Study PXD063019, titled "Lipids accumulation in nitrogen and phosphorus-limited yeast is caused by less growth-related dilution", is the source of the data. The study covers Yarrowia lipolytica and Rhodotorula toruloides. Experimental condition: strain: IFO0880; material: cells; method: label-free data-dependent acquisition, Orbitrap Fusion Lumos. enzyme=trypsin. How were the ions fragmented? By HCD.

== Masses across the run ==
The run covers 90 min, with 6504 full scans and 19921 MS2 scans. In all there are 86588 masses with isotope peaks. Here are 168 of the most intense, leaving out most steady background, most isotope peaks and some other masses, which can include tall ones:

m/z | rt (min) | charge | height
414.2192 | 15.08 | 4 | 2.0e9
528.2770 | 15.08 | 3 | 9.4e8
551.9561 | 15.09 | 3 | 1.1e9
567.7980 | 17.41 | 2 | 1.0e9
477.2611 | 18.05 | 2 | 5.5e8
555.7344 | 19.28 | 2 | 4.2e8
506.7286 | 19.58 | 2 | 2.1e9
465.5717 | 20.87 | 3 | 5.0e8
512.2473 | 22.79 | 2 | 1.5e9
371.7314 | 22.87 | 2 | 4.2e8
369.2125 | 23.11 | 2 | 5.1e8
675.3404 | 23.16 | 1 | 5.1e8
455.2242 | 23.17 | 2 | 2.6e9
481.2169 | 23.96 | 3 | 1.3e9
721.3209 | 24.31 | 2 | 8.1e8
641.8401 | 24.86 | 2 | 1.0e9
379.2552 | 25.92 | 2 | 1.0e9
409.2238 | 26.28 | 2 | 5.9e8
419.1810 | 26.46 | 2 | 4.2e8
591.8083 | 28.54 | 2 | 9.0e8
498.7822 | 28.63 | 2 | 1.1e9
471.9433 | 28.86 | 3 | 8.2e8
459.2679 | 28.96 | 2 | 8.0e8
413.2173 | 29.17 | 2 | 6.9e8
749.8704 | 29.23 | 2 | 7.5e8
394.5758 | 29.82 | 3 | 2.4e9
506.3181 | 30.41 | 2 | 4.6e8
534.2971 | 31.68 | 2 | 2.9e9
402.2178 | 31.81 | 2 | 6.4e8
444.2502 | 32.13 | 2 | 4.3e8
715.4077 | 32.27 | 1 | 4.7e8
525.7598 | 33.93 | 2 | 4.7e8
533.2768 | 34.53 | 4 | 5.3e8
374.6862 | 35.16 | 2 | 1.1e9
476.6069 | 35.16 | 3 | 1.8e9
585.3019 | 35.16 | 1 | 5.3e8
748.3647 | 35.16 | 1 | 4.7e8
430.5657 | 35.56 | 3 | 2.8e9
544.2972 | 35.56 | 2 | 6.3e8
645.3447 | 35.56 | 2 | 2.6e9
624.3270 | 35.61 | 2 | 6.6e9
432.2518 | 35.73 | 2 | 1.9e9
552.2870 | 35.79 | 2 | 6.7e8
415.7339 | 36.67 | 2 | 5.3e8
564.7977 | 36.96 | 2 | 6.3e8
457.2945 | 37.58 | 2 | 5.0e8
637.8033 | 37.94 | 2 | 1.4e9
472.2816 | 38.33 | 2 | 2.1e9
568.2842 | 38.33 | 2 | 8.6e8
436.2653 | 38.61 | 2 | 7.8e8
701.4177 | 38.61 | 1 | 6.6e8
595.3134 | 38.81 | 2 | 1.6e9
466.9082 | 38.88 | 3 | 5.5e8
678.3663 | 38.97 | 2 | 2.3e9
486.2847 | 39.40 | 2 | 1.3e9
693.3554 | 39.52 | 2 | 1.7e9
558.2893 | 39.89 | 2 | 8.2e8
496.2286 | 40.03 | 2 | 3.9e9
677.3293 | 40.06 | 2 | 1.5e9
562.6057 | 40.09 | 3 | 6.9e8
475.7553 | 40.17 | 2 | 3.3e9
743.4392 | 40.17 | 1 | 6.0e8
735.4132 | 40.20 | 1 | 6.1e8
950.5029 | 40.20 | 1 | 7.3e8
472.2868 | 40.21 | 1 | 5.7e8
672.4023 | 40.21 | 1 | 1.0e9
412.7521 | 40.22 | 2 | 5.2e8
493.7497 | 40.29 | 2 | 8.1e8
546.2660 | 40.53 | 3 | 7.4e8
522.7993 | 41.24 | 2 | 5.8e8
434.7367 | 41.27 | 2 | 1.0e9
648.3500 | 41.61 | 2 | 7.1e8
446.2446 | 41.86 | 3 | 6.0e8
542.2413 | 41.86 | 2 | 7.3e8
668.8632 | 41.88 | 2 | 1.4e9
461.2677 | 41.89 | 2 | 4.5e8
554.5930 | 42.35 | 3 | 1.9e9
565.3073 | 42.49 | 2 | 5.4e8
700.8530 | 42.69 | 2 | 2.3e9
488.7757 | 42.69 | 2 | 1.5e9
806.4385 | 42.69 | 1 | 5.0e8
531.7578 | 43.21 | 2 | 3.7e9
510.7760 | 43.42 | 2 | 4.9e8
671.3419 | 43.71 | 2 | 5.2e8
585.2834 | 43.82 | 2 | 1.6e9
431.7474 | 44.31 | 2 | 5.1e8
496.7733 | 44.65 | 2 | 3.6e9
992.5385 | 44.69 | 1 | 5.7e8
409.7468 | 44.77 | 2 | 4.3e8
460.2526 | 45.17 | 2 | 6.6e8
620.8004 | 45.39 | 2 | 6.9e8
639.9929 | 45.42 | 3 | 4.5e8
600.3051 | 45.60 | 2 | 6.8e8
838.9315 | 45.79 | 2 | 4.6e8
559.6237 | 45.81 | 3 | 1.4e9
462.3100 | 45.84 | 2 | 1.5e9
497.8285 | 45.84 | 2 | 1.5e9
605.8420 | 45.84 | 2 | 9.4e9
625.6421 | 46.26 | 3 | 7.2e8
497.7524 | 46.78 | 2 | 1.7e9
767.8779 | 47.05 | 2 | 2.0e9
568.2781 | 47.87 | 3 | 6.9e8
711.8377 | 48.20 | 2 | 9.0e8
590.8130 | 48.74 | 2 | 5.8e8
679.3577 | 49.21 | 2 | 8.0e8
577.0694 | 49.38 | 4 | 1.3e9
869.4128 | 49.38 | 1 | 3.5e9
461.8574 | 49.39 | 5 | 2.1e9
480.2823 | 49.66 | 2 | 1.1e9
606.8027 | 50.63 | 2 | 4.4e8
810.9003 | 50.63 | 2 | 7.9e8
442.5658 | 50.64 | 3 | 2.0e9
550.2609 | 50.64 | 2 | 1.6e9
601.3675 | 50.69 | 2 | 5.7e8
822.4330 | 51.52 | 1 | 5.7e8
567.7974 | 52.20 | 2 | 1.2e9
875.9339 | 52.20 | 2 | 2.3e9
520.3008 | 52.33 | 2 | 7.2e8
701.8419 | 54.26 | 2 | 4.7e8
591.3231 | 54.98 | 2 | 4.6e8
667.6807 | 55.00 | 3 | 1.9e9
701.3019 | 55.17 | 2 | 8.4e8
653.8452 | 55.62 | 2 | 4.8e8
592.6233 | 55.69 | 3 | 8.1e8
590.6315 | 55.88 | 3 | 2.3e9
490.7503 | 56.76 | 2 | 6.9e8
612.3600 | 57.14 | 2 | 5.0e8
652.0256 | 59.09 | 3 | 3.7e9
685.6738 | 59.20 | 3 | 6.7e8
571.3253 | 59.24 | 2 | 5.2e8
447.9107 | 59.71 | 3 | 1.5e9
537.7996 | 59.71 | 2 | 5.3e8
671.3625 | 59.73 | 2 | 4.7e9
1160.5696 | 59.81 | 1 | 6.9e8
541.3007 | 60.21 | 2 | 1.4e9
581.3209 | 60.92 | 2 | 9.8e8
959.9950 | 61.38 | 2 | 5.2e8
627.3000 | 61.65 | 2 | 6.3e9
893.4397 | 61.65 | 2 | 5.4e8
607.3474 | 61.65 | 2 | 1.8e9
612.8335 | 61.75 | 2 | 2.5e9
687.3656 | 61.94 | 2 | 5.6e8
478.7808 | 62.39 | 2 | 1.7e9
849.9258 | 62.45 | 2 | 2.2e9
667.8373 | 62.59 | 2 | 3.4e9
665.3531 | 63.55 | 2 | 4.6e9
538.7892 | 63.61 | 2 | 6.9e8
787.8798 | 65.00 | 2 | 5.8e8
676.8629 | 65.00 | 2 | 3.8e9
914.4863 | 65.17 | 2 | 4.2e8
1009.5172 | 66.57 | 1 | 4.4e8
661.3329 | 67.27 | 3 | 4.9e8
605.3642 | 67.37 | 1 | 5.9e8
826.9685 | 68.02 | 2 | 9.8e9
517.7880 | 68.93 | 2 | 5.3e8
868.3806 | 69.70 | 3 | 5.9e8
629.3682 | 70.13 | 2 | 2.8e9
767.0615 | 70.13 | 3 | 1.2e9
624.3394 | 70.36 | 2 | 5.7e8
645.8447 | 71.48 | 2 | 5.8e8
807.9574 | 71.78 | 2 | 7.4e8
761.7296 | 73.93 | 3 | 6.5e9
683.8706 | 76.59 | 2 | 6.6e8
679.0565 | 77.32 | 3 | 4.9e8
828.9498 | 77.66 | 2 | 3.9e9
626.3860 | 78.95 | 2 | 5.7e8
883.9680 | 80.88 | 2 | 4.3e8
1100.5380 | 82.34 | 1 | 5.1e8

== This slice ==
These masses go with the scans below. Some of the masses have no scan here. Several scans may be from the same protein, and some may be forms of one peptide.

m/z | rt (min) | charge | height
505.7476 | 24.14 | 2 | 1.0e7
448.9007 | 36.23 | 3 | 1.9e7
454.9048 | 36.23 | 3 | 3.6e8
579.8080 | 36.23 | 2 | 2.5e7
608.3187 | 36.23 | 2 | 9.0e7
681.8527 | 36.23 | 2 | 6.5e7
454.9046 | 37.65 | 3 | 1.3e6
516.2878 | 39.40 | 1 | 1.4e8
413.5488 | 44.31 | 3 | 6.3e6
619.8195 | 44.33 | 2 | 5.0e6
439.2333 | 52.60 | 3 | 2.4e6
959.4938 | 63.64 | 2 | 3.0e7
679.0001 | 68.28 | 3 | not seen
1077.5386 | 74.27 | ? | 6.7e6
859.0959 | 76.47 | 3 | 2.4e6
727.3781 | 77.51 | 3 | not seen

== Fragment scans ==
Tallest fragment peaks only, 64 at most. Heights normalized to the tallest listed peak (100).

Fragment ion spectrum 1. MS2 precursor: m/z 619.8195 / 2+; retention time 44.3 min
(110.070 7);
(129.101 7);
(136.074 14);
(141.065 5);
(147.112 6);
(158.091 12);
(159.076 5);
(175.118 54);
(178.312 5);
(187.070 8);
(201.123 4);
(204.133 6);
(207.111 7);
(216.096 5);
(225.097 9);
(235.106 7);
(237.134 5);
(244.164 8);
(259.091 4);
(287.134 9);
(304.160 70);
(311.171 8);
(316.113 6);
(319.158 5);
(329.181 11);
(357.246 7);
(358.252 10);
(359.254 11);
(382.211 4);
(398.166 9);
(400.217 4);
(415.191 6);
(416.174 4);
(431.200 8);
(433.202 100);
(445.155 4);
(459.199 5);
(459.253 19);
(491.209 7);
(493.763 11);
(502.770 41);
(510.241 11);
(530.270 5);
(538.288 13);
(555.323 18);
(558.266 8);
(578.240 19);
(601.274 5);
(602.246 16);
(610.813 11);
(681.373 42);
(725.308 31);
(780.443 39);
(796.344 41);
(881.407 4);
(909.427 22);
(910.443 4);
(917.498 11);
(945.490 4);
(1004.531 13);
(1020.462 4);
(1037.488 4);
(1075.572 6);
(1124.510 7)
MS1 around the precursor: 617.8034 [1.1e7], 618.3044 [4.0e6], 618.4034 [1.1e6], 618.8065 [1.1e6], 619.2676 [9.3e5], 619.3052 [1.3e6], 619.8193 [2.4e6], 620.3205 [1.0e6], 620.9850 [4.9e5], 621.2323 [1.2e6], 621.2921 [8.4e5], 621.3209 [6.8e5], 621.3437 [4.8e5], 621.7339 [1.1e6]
Hits: {"YASHVYMLVR": "99%"}
Assigned peaks:
m/z 175.118: y1
m/z 681.373: y5
m/z 780.443: y6
m/z 917.498: y7
m/z 459.253: y7(2+)
m/z 1004.531: y8
m/z 502.770: y8(2+)
m/z 1075.572: y9
m/z 538.288: y9(2+)
m/z 235.106: b2
m/z 459.199: b4
m/z 558.266: b5
m/z 158.091: y1-NH3
m/z 382.211: y6-NH3(2+)
m/z 493.763: y8-H2O(2+)
m/z 207.111: a2
m/z 431.200: a4
m/z 530.270: a5
m/z 610.813: p-H2O(2+)
m/z 110.070: immonium H
m/z 136.074: immonium Y

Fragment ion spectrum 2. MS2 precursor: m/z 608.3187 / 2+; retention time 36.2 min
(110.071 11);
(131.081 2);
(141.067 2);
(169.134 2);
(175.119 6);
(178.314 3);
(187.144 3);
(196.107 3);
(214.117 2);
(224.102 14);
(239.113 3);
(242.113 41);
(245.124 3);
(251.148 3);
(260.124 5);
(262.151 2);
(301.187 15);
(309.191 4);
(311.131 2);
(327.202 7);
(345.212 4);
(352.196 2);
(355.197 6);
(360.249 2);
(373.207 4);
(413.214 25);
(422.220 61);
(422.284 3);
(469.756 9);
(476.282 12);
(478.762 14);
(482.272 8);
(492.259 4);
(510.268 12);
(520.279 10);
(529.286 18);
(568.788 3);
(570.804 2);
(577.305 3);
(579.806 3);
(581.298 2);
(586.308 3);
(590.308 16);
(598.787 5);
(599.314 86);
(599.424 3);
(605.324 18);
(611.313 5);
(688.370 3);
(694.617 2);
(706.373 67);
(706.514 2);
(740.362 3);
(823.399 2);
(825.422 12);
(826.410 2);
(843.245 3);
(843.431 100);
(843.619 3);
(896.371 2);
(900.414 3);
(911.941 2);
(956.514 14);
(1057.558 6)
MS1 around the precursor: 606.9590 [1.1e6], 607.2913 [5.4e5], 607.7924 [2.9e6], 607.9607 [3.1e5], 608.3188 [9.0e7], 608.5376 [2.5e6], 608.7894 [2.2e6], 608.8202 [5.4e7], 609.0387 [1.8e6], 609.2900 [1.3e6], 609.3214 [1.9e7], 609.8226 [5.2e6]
Hits: {"GTTIHTETISR": "99%"}
Assigned peaks:
m/z 175.119: y1
m/z 262.151: y2
m/z 476.282: y4
m/z 605.324: y5
m/z 706.373: y6
m/z 843.431: y7
m/z 422.220: y7(2+)
m/z 956.514: y8
m/z 478.762: y8(2+)
m/z 1057.558: y9
m/z 529.286: y9(2+)
m/z 579.806: y10(2+)
m/z 260.124: b3
m/z 373.207: b4
m/z 510.268: b5
m/z 611.313: b6
m/z 740.362: b7
m/z 245.124: y2-NH3
m/z 825.422: y7-H2O
m/z 826.410: y7-NH3
m/z 413.214: y7-H2O(2+)
m/z 469.756: y8-H2O(2+)
m/z 520.279: y9-H2O(2+)
m/z 570.804: y10-H2O(2+)
m/z 141.067: b2-H2O
m/z 242.113: b3-H2O
m/z 355.197: b4-H2O
m/z 492.259: b5-H2O
m/z 823.399: b8-H2O
m/z 131.081: a2
m/z 345.212: a4
m/z 482.272: a5
m/z 599.314: p-H2O(2+)
m/z 239.113: internal HT
m/z 251.148: internal IH
m/z 352.196: internal TIH
m/z 110.071: immonium H

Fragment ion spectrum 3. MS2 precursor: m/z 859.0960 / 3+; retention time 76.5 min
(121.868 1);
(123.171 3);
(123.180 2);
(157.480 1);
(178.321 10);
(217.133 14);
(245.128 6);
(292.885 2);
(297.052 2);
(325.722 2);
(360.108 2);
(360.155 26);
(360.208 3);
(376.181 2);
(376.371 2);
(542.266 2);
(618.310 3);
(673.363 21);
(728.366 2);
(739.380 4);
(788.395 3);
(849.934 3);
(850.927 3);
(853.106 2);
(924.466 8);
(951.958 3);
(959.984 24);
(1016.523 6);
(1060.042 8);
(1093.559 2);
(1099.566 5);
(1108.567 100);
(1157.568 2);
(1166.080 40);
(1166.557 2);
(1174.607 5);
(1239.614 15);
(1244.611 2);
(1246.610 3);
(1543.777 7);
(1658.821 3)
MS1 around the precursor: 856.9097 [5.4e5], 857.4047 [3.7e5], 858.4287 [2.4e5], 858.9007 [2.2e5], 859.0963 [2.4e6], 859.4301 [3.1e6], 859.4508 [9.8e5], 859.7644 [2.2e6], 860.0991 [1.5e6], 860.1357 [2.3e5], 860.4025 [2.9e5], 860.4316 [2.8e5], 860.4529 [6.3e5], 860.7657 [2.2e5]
Hits: {"PFDPSIAFSARPDSSVLDGPGLSSR": "99%"}
Assigned peaks:
m/z 673.363: y7
m/z 788.395: y8
m/z 1174.607: y12
m/z 850.927: y17(2+)
m/z 924.466: y18(2+)
m/z 959.984: y19(2+)
m/z 1016.523: y20(2+)
m/z 1060.042: y21(2+)
m/z 1108.567: y22(2+)
m/z 739.380: y22(3+)
m/z 1166.080: y23(2+)
m/z 1239.614: y24(2+)
m/z 245.128: b2
m/z 360.155: b3
m/z 728.366: b7
m/z 951.958: b18(2+)
m/z 1157.568: b23(2+)
m/z 1099.566: y22-H2O(2+)
m/z 217.133: a2

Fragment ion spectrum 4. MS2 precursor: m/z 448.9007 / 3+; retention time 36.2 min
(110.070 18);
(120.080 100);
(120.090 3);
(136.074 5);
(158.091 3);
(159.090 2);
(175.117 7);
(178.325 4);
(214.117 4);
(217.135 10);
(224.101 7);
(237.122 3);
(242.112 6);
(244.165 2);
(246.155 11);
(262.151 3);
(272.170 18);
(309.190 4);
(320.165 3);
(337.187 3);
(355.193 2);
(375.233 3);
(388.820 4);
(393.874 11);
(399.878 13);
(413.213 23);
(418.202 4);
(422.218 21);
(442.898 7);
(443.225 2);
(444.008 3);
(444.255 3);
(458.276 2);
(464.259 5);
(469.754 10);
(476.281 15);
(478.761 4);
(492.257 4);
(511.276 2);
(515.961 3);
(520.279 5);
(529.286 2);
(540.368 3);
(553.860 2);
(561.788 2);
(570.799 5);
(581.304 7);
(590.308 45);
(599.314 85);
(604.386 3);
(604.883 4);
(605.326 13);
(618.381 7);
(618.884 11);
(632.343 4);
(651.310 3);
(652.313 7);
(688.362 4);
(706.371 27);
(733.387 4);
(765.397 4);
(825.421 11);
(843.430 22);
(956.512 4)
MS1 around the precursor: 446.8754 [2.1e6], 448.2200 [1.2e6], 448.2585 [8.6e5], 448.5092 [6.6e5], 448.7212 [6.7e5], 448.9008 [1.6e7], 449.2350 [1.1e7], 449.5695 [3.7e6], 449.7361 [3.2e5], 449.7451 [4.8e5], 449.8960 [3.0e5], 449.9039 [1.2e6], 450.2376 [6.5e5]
Compared with scan 2, the neutral mass is about 129.06 Da heavier. The two peak together, so the shorter may have broken off the longer in the ion source. Recurring here: scan 2's y2, y4, y5, y6, y7, y7(2+), y8 and y8(2+).
Hits: {"FGTT[-18.0106]IHTETISR": "70%", "FGT[-18.0106]TIHTETISR": "20%"}
The peaks do not settle the modification site.
Assigned peaks (first sequence):
m/z 175.117: y1
m/z 262.151: y2
m/z 375.233: y3
m/z 476.281: y4
m/z 605.326: y5
m/z 706.371: y6
m/z 843.430: y7
m/z 422.218: y7(2+)
m/z 956.512: y8
m/z 478.761: y8(2+)
m/z 520.279: y9(2+)
m/z 570.799: y10(2+)
m/z 599.314: y11(2+)
m/z 399.878: y11(3+)
m/z 320.165: b6(2+)
m/z 158.091: y1-NH3
m/z 688.362: y6-H2O
m/z 825.421: y7-H2O
m/z 413.213: y7-H2O(2+)
m/z 469.754: y8-H2O(2+)
m/z 511.276: y9-H2O(2+)
m/z 590.308: y11-H2O(2+)
m/z 442.898: p-H2O(3+)
m/z 443.225: p-NH3(3+)
m/z 224.101: internal GTT[-18.0106]-H2O
m/z 242.112: internal GTT[-18.0106]
m/z 110.070: immonium H
m/z 120.080: immonium F

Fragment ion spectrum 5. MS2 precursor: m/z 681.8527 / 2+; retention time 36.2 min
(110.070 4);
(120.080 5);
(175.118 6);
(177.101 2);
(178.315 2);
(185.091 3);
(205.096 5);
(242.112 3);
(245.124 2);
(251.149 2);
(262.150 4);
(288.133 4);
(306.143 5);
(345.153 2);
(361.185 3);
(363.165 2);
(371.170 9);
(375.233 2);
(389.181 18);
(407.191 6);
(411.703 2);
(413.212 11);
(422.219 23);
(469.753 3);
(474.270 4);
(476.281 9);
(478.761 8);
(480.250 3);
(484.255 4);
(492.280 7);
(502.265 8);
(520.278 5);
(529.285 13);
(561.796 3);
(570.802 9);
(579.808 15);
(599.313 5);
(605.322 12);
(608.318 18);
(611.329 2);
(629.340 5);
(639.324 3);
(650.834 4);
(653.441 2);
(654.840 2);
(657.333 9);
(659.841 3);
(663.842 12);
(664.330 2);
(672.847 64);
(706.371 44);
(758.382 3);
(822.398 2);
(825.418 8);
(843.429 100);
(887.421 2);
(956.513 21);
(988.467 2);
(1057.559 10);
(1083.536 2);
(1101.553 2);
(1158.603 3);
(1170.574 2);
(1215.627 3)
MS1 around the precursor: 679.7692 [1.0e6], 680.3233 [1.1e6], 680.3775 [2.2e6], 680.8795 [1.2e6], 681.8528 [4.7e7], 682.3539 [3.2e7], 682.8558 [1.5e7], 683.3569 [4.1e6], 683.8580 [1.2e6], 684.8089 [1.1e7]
Compared with scan 2, the neutral mass is about 147.07 Da heavier. The two peak together, so the shorter may have broken off the longer in the ion source. Recurring here: that scan's y6, y7, y7(2+), y8, y8(2+), y9, y9(2+) and y10(2+). Shifted by that mass: scan 2's b3 to 407.191 (b4 here), b4 to 520.278 (b5 here), b5 to 657.333 (b6 here), b6 to 758.382 (b7 here), b7 to 887.421 (b8 here).
Hits: {"FGTTIHTETISR": "99%"}
Assigned peaks:
m/z 175.118: y1
m/z 262.150: y2
m/z 375.233: y3
m/z 476.281: y4
m/z 605.322: y5
m/z 706.371: y6
m/z 843.429: y7
m/z 422.219: y7(2+)
m/z 956.513: y8
m/z 478.761: y8(2+)
m/z 1057.559: y9
m/z 529.285: y9(2+)
m/z 1158.603: y10
m/z 579.808: y10(2+)
m/z 1215.627: y11
m/z 608.318: y11(2+)
m/z 205.096: b2
m/z 306.143: b3
m/z 407.191: b4
m/z 520.278: b5
m/z 657.333: b6
m/z 758.382: b7
m/z 887.421: b8
m/z 988.467: b9
m/z 1101.553: b10
m/z 245.124: y2-NH3
m/z 825.418: y7-H2O
m/z 413.212: y7-H2O(2+)
m/z 469.753: y8-H2O(2+)
m/z 570.802: y10-H2O(2+)
m/z 599.313: y11-H2O(2+)
m/z 288.133: b3-H2O
m/z 389.181: b4-H2O
m/z 502.265: b5-H2O
m/z 639.324: b6-H2O
m/z 1083.536: b10-H2O
m/z 1170.574: b11-H2O
m/z 177.101: a2
m/z 492.280: a5
m/z 629.340: a6
m/z 672.847: p-H2O(2+)
m/z 251.149: internal IH
m/z 110.070: immonium H
m/z 120.080: immonium F

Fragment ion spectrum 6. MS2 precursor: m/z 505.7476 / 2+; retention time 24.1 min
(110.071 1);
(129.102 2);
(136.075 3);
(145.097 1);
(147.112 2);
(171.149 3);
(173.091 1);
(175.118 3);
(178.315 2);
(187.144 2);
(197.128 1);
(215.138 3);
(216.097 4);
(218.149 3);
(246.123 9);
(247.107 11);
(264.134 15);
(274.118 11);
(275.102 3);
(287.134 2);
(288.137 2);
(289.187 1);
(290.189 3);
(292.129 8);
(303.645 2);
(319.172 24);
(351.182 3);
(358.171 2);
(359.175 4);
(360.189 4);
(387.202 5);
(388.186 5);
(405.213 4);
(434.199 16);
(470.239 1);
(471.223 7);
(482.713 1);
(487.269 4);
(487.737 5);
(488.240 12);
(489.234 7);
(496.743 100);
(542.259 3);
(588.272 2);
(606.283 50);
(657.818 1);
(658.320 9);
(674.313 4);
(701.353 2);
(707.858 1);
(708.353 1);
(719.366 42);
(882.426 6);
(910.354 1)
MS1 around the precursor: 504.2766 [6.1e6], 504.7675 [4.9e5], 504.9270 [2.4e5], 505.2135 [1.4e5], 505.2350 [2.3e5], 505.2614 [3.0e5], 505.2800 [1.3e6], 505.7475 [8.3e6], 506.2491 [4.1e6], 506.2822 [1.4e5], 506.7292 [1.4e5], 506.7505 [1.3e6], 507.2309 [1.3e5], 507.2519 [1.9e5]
Hits: {"QYLTADGSR": "99%"}
Assigned peaks:
m/z 175.118: y1
m/z 319.172: y3
m/z 434.199: y4
m/z 606.283: y6
m/z 303.645: y6(2+)
m/z 719.366: y7
m/z 360.189: y7(2+)
m/z 882.426: y8
m/z 292.129: b2
m/z 405.213: b3
m/z 588.272: y6-H2O
m/z 701.353: y7-H2O
m/z 351.182: y7-H2O(2+)
m/z 274.118: b2-H2O
m/z 275.102: b2-NH3
m/z 387.202: b3-H2O
m/z 388.186: b3-NH3
m/z 489.234: b4-NH3
m/z 674.313: b6-H2O
m/z 264.134: a2
m/z 496.743: p-H2O(2+)
m/z 145.097: internal TA-CO
m/z 173.091: internal TA
m/z 187.144: internal LT-CO
m/z 197.128: internal LT-H2O
m/z 215.138: internal LT
m/z 136.075: immonium Y

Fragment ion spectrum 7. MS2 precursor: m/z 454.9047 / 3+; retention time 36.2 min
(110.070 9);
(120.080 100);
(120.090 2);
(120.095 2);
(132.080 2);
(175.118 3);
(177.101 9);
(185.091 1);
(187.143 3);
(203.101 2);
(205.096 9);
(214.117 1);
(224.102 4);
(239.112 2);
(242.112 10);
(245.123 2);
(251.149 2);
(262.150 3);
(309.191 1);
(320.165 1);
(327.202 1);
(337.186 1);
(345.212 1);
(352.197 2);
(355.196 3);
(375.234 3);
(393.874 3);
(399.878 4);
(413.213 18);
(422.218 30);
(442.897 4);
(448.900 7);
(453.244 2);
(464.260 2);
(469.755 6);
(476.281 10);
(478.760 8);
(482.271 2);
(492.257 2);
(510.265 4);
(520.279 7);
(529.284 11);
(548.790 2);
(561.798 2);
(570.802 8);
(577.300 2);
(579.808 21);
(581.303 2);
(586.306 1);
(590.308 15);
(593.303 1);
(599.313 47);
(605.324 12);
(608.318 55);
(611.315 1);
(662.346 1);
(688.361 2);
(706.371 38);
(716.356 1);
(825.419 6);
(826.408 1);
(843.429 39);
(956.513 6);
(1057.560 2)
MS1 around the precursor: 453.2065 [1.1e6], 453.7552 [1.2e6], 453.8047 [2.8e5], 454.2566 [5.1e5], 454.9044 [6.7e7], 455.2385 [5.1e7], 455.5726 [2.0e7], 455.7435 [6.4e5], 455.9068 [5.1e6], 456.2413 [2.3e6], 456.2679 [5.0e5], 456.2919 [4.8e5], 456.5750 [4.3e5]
The same neutral mass as scan 5, at another charge and at about the same time. Shared peaks include that scan's y7, y7(2+), y8, y8(2+), y9, y9(2+), y10(2+) and y11(2+).
Hits: {"FGTTIHTETISR": "99%"}
Assigned peaks:
m/z 175.118: y1
m/z 262.150: y2
m/z 375.234: y3
m/z 476.281: y4
m/z 605.324: y5
m/z 706.371: y6
m/z 843.429: y7
m/z 422.218: y7(2+)
m/z 956.513: y8
m/z 478.760: y8(2+)
m/z 1057.560: y9
m/z 529.284: y9(2+)
m/z 579.808: y10(2+)
m/z 608.318: y11(2+)
m/z 205.096: b2
m/z 520.279: b5
m/z 245.123: y2-NH3
m/z 688.361: y6-H2O
m/z 825.419: y7-H2O
m/z 826.408: y7-NH3
m/z 413.213: y7-H2O(2+)
m/z 469.755: y8-H2O(2+)
m/z 570.802: y10-H2O(2+)
m/z 599.313: y11-H2O(2+)
m/z 320.165: b6-H2O(2+)
m/z 177.101: a2
m/z 448.900: p-H2O(3+)
m/z 185.091: internal TT-H2O
m/z 203.101: internal TT
m/z 239.112: internal HT
m/z 251.149: internal IH
m/z 352.197: internal TIH
m/z 453.244: internal TTIH
m/z 110.070: immonium H
m/z 120.080: immonium F

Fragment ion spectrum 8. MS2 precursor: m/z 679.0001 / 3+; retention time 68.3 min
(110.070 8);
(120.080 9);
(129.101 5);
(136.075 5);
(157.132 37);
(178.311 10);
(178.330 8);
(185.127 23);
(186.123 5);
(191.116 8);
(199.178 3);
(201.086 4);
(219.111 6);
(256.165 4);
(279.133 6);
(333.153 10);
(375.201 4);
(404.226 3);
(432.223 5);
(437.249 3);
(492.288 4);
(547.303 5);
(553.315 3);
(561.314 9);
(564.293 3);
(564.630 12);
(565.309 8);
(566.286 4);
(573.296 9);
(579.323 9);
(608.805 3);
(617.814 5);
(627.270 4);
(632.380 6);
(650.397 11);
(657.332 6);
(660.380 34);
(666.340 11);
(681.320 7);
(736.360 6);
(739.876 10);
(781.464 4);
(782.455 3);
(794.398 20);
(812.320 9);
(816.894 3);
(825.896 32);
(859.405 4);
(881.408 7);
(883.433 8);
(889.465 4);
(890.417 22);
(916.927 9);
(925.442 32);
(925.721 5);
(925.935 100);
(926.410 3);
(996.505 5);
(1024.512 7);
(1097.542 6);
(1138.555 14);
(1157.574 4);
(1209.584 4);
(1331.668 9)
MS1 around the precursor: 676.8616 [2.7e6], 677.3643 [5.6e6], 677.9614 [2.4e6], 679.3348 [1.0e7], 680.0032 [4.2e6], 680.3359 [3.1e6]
Hits: {"ALAEGDFPHTLFYGPSGAGK": "99%"}
Assigned peaks:
m/z 573.296: y7
m/z 736.360: y8
m/z 883.433: y9
m/z 996.505: y10
m/z 617.814: y12(2+)
m/z 1331.668: y13
m/z 666.340: y13(2+)
m/z 739.876: y14(2+)
m/z 825.896: y16(2+)
m/z 890.417: y17(2+)
m/z 925.935: y18(2+)
m/z 185.127: b2
m/z 256.165: b3
m/z 129.101: y1-H2O
m/z 186.123: y2-H2O
m/z 608.805: y12-H2O(2+)
m/z 657.332: y13-H2O(2+)
m/z 816.894: y16-H2O(2+)
m/z 881.408: y17-H2O(2+)
m/z 916.927: y18-H2O(2+)
m/z 157.132: a2
m/z 201.086: internal AE
m/z 110.070: immonium H
m/z 120.080: immonium F
m/z 136.075: immonium Y

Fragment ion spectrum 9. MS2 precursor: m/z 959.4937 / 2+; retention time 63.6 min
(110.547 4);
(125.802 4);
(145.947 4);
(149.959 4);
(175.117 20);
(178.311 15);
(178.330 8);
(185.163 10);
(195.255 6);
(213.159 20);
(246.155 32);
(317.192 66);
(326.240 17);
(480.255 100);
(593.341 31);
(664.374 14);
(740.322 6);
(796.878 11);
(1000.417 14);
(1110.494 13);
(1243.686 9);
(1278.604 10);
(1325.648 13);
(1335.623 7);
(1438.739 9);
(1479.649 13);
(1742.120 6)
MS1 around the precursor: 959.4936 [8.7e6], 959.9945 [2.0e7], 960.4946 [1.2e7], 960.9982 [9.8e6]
Hits: {"LVIIGSGPAGHTC[+47.9847]AIYAAR": "85%"}
Assigned peaks:
m/z 175.117: y1
m/z 246.155: y2
m/z 317.192: y3
m/z 480.255: y4
m/z 593.341: y5
m/z 664.374: y6
m/z 1110.494: y10
m/z 1278.604: y12
m/z 1335.623: y13
m/z 1479.649: y15
m/z 740.322: y15(2+)
m/z 796.878: y16(2+)
m/z 213.159: b2
m/z 326.240: b3
m/z 1325.648: b14
m/z 1438.739: b15
m/z 185.163: a2

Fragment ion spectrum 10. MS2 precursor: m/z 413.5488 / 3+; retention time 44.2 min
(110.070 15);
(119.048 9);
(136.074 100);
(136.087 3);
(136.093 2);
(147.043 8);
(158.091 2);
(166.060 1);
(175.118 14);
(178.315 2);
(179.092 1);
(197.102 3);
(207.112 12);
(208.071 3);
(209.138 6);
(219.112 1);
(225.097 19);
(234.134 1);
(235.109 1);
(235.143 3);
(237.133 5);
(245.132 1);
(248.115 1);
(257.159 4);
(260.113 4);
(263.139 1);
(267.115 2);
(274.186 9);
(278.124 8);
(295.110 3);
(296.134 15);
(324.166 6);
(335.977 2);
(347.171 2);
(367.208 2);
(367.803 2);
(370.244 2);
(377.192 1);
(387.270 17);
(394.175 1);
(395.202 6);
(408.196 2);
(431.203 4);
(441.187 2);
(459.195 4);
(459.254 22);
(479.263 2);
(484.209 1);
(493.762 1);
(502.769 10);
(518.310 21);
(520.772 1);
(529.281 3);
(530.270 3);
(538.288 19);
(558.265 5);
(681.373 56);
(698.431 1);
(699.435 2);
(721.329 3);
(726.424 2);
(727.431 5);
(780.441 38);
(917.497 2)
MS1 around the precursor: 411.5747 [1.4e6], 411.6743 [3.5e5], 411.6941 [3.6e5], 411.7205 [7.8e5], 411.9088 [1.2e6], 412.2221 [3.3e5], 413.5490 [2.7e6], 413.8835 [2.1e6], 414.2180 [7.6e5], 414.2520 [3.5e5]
Same neutral mass as scan 1, in a different charge state and at about the same time. The peaks in common include scan 1's b5, y1, y5, y6, y7, y7(2+), y8(2+) and y9(2+).
Hits: {"YASHVYMLVR": "99%"}
Assigned peaks:
m/z 175.118: y1
m/z 274.186: y2
m/z 387.270: y3
m/z 518.310: y4
m/z 681.373: y5
m/z 780.441: y6
m/z 917.497: y7
m/z 459.254: y7(2+)
m/z 502.769: y8(2+)
m/z 538.288: y9(2+)
m/z 235.109: b2
m/z 459.195: b4
m/z 558.265: b5
m/z 721.329: b6
m/z 158.091: y1-NH3
m/z 257.159: y2-NH3
m/z 370.244: y3-NH3
m/z 493.762: y8-H2O(2+)
m/z 529.281: y9-H2O(2+)
m/z 441.187: b4-H2O
m/z 207.112: a2
m/z 431.203: a4
m/z 530.270: a5
m/z 197.102: internal SH-CO
m/z 209.138: internal HV-CO
m/z 225.097: internal SH
m/z 235.143: internal VY-CO
m/z 237.133: internal HV
m/z 245.132: internal ML
m/z 263.139: internal VY
m/z 267.115: internal YM-CO
m/z 278.124: internal ASH-H2O
m/z 295.110: internal YM
m/z 296.134: internal ASH
m/z 324.166: internal SHV
m/z 395.202: internal ASHV
m/z 408.196: internal YML
m/z 110.070: immonium H
m/z 136.074: immonium Y

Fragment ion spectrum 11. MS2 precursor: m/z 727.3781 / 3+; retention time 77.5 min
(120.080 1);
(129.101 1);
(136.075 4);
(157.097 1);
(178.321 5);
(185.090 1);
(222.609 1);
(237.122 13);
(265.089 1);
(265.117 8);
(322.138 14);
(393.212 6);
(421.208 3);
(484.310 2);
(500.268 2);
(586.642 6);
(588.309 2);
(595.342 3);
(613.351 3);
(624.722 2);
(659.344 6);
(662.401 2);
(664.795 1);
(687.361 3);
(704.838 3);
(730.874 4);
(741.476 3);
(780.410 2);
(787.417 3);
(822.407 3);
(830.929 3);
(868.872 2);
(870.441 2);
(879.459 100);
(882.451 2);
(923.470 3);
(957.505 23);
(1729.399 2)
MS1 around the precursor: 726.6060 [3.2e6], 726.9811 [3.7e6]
Hits: {"TYGVPSISFESPGDLLPSRR via the M+2 peak": "90%"}
Assigned peaks:
m/z 741.476: y6
m/z 687.361: y12(2+)
m/z 730.874: y13(2+)
m/z 787.417: y14(2+)
m/z 830.929: y15(2+)
m/z 879.459: y16(2+)
m/z 957.505: y18(2+)
m/z 265.117: b2
m/z 322.138: b3
m/z 421.208: b4
m/z 237.122: a2
m/z 393.212: a4
m/z 129.101: internal GV-CO
m/z 157.097: internal GV
m/z 185.090: internal PS
m/z 120.080: immonium F
m/z 136.075: immonium Y

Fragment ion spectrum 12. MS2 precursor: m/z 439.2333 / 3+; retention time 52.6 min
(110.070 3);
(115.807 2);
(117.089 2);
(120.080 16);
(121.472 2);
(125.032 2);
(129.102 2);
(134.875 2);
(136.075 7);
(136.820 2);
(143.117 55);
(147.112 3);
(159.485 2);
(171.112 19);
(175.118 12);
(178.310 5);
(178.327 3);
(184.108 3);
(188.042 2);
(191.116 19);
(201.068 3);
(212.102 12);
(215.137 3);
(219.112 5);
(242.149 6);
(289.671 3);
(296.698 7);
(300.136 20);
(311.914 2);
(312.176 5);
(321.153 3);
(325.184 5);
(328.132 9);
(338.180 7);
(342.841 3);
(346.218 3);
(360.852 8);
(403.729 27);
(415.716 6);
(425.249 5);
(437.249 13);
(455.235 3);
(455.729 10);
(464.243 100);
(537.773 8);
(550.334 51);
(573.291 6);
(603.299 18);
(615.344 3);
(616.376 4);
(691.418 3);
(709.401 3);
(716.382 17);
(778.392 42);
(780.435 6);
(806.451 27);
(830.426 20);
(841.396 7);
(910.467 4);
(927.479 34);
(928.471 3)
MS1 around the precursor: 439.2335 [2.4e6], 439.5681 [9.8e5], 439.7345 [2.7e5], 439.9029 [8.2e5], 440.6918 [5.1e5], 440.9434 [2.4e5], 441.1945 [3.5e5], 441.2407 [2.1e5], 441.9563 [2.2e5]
Hits: {"AVAFPNLYQHR": "98%"}
Assigned peaks:
m/z 175.118: y1
m/z 312.176: y2
m/z 603.299: y4
m/z 716.382: y5
m/z 830.426: y6
m/z 415.716: y6(2+)
m/z 927.479: y7
m/z 464.243: y7(2+)
m/z 537.773: y8(2+)
m/z 573.291: y9(2+)
m/z 171.112: b2
m/z 242.149: b3
m/z 455.729: y7-NH3(2+)
m/z 143.117: a2
m/z 184.108: internal PN-CO
m/z 191.116: internal AF-CO
m/z 212.102: internal PN
m/z 219.112: internal AF
m/z 325.184: internal PNL
m/z 110.070: immonium H
m/z 120.080: immonium F
m/z 136.075: immonium Y

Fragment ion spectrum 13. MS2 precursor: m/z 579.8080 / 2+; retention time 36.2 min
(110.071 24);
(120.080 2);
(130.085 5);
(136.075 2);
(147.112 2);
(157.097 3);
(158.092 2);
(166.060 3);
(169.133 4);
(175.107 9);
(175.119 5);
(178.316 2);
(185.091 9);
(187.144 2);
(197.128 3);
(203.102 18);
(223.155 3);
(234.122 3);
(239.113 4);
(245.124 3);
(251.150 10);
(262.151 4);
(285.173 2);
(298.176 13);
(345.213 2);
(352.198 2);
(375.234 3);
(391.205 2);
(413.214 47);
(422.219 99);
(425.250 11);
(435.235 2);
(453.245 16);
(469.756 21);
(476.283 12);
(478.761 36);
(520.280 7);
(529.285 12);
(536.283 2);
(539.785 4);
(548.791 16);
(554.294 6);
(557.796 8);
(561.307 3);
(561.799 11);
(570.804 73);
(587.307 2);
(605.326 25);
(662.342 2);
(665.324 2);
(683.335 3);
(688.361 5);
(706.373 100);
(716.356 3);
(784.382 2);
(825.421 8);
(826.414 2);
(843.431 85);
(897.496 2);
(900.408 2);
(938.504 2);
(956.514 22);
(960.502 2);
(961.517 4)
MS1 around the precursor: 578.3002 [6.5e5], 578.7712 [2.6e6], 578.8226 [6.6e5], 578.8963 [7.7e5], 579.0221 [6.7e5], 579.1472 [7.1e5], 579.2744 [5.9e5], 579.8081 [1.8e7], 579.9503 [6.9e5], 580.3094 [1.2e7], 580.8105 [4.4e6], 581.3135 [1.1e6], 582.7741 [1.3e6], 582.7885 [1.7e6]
Compared with scan 2, this peptide measures about 57.02 Da lighter. The two peak together, so the shorter may have broken off the longer in the ion source. Shared peaks include scan 2's y4, y5, y6, y7, y7(2+), y8, y8(2+) and y9(2+). Shifted by that mass: that scan's b3 to 203.102 (b2 here), b5 to 453.245 (b4 here), b6 to 554.294 (b5 here), b7 to 683.335 (b6 here).
Hits: {"TTIHTETISR": "99%"}
Assigned peaks:
m/z 175.119: y1
m/z 262.151: y2
m/z 375.234: y3
m/z 476.283: y4
m/z 605.326: y5
m/z 706.373: y6
m/z 843.431: y7
m/z 422.219: y7(2+)
m/z 956.514: y8
m/z 478.761: y8(2+)
m/z 529.285: y9(2+)
m/z 203.102: b2
m/z 453.245: b4
m/z 554.294: b5
m/z 683.335: b6
m/z 784.382: b7
m/z 158.092: y1-NH3
m/z 245.124: y2-NH3
m/z 688.361: y6-H2O
m/z 825.421: y7-H2O
m/z 413.214: y7-H2O(2+)
m/z 938.504: y8-H2O
m/z 469.756: y8-H2O(2+)
m/z 520.280: y9-H2O(2+)
m/z 185.091: b2-H2O
m/z 298.176: b3-H2O
m/z 435.235: b4-H2O
m/z 536.283: b5-H2O
m/z 665.324: b6-H2O
m/z 175.107: a2
m/z 425.250: a4
m/z 570.804: p-H2O(2+)
m/z 223.155: internal IH-CO
m/z 239.113: internal HT
m/z 251.150: internal IH
m/z 352.198: internal TIH
m/z 110.071: immonium H

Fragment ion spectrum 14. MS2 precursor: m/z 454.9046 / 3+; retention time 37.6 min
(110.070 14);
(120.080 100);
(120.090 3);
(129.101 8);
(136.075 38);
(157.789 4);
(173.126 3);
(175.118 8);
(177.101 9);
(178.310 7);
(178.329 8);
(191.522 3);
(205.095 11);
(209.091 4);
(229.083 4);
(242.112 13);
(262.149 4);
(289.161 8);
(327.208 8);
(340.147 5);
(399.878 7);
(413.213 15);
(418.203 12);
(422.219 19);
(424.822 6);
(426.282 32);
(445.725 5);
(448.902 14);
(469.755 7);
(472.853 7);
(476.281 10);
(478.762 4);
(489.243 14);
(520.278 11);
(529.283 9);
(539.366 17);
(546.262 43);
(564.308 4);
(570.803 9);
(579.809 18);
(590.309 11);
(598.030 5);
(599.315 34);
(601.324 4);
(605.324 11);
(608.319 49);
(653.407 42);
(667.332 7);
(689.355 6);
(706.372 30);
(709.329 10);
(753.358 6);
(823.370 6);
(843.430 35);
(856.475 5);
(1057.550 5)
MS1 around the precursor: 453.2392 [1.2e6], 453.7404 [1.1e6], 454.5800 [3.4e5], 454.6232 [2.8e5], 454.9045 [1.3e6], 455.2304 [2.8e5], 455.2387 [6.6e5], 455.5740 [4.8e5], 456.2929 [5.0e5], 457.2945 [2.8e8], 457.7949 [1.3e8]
Same precursor as scan 7. Shared peaks include scan 7's y6, y7, y7(2+), y8(2+), y9, y9(2+), y10(2+) and y11(2+).
Hits: {"FGTTIHTETISR": "99%"}
Assigned peaks:
m/z 175.118: y1
m/z 262.149: y2
m/z 476.281: y4
m/z 605.324: y5
m/z 706.372: y6
m/z 843.430: y7
m/z 422.219: y7(2+)
m/z 478.762: y8(2+)
m/z 1057.550: y9
m/z 529.283: y9(2+)
m/z 579.809: y10(2+)
m/z 608.319: y11(2+)
m/z 205.095: b2
m/z 520.278: b5
m/z 413.213: y7-H2O(2+)
m/z 469.755: y8-H2O(2+)
m/z 570.803: y10-H2O(2+)
m/z 599.315: y11-H2O(2+)
m/z 177.101: a2
m/z 448.902: p-H2O(3+)
m/z 110.070: immonium H
m/z 120.080: immonium F

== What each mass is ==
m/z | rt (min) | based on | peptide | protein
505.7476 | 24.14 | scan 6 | QYLTADGSR | FGENESH: predicted gene_2.372 protein (A0A0K3C9N0)
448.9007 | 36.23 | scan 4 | FGTT[-18.0106]IHTETISR (site uncertain) | Thioredoxin reductase (A0A2T0A2V4)
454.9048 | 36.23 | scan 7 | FGTTIHTETISR | Thioredoxin reductase (A0A2T0A2V4)
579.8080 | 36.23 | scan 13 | TTIHTETISR | Thioredoxin reductase (A0A2T0A2V4)
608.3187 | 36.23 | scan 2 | GTTIHTETISR | Thioredoxin reductase (A0A2T0A2V4)
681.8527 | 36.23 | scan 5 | FGTTIHTETISR | Thioredoxin reductase (A0A2T0A2V4)
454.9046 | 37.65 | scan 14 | FGTTIHTETISR | Thioredoxin reductase (A0A2T0A2V4)
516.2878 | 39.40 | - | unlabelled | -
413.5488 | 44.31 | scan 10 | YASHVYMLVR | Thioredoxin reductase (A0A2T0A2V4)
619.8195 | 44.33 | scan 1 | YASHVYMLVR | Thioredoxin reductase (A0A2T0A2V4)
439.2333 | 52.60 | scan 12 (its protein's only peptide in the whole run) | AVAFPNLYQHR | Uncharacterized protein (A0A2T0A677) (rests on one peptide)
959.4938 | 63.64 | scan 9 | LVIIGSGPAGHTC[+47.9847]AIYAAR | Thioredoxin reductase (A0A2T0A2V4)
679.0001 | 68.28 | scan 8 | ALAEGDFPHTLFYGPSGAGK | Replication factor C subunit 5 (A0A2T0AAD0)
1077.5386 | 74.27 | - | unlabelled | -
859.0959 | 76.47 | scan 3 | PFDPSIAFSARPDSSVLDGPGLSSR | FGENESH: predicted gene_2.372 protein (A0A0K3C9N0)
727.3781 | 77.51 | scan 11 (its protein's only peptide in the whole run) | TYGVPSISFESPGDLLPSRR via the M+2 peak | triacylglycerol lipase (A0A061ASB8) (rests on one peptide)

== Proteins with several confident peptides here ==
- Scans 1, 2, 4, 5, 7, 9, 10, 13 and 14: 5 peptides of Thioredoxin reductase (AAT19DRAFT_9688, A0A2T0A2V4). These scans cover residues 91-109, 163-174 and 261-270 of its 407 residues.
- Scans 3 and 6: 2 peptides of FGENESH: predicted gene_2.372 protein (FGENESH: predicted gene_2.372, A0A0K3C9N0). These scans cover residues 286-310 and 407-415 of its 1687 residues.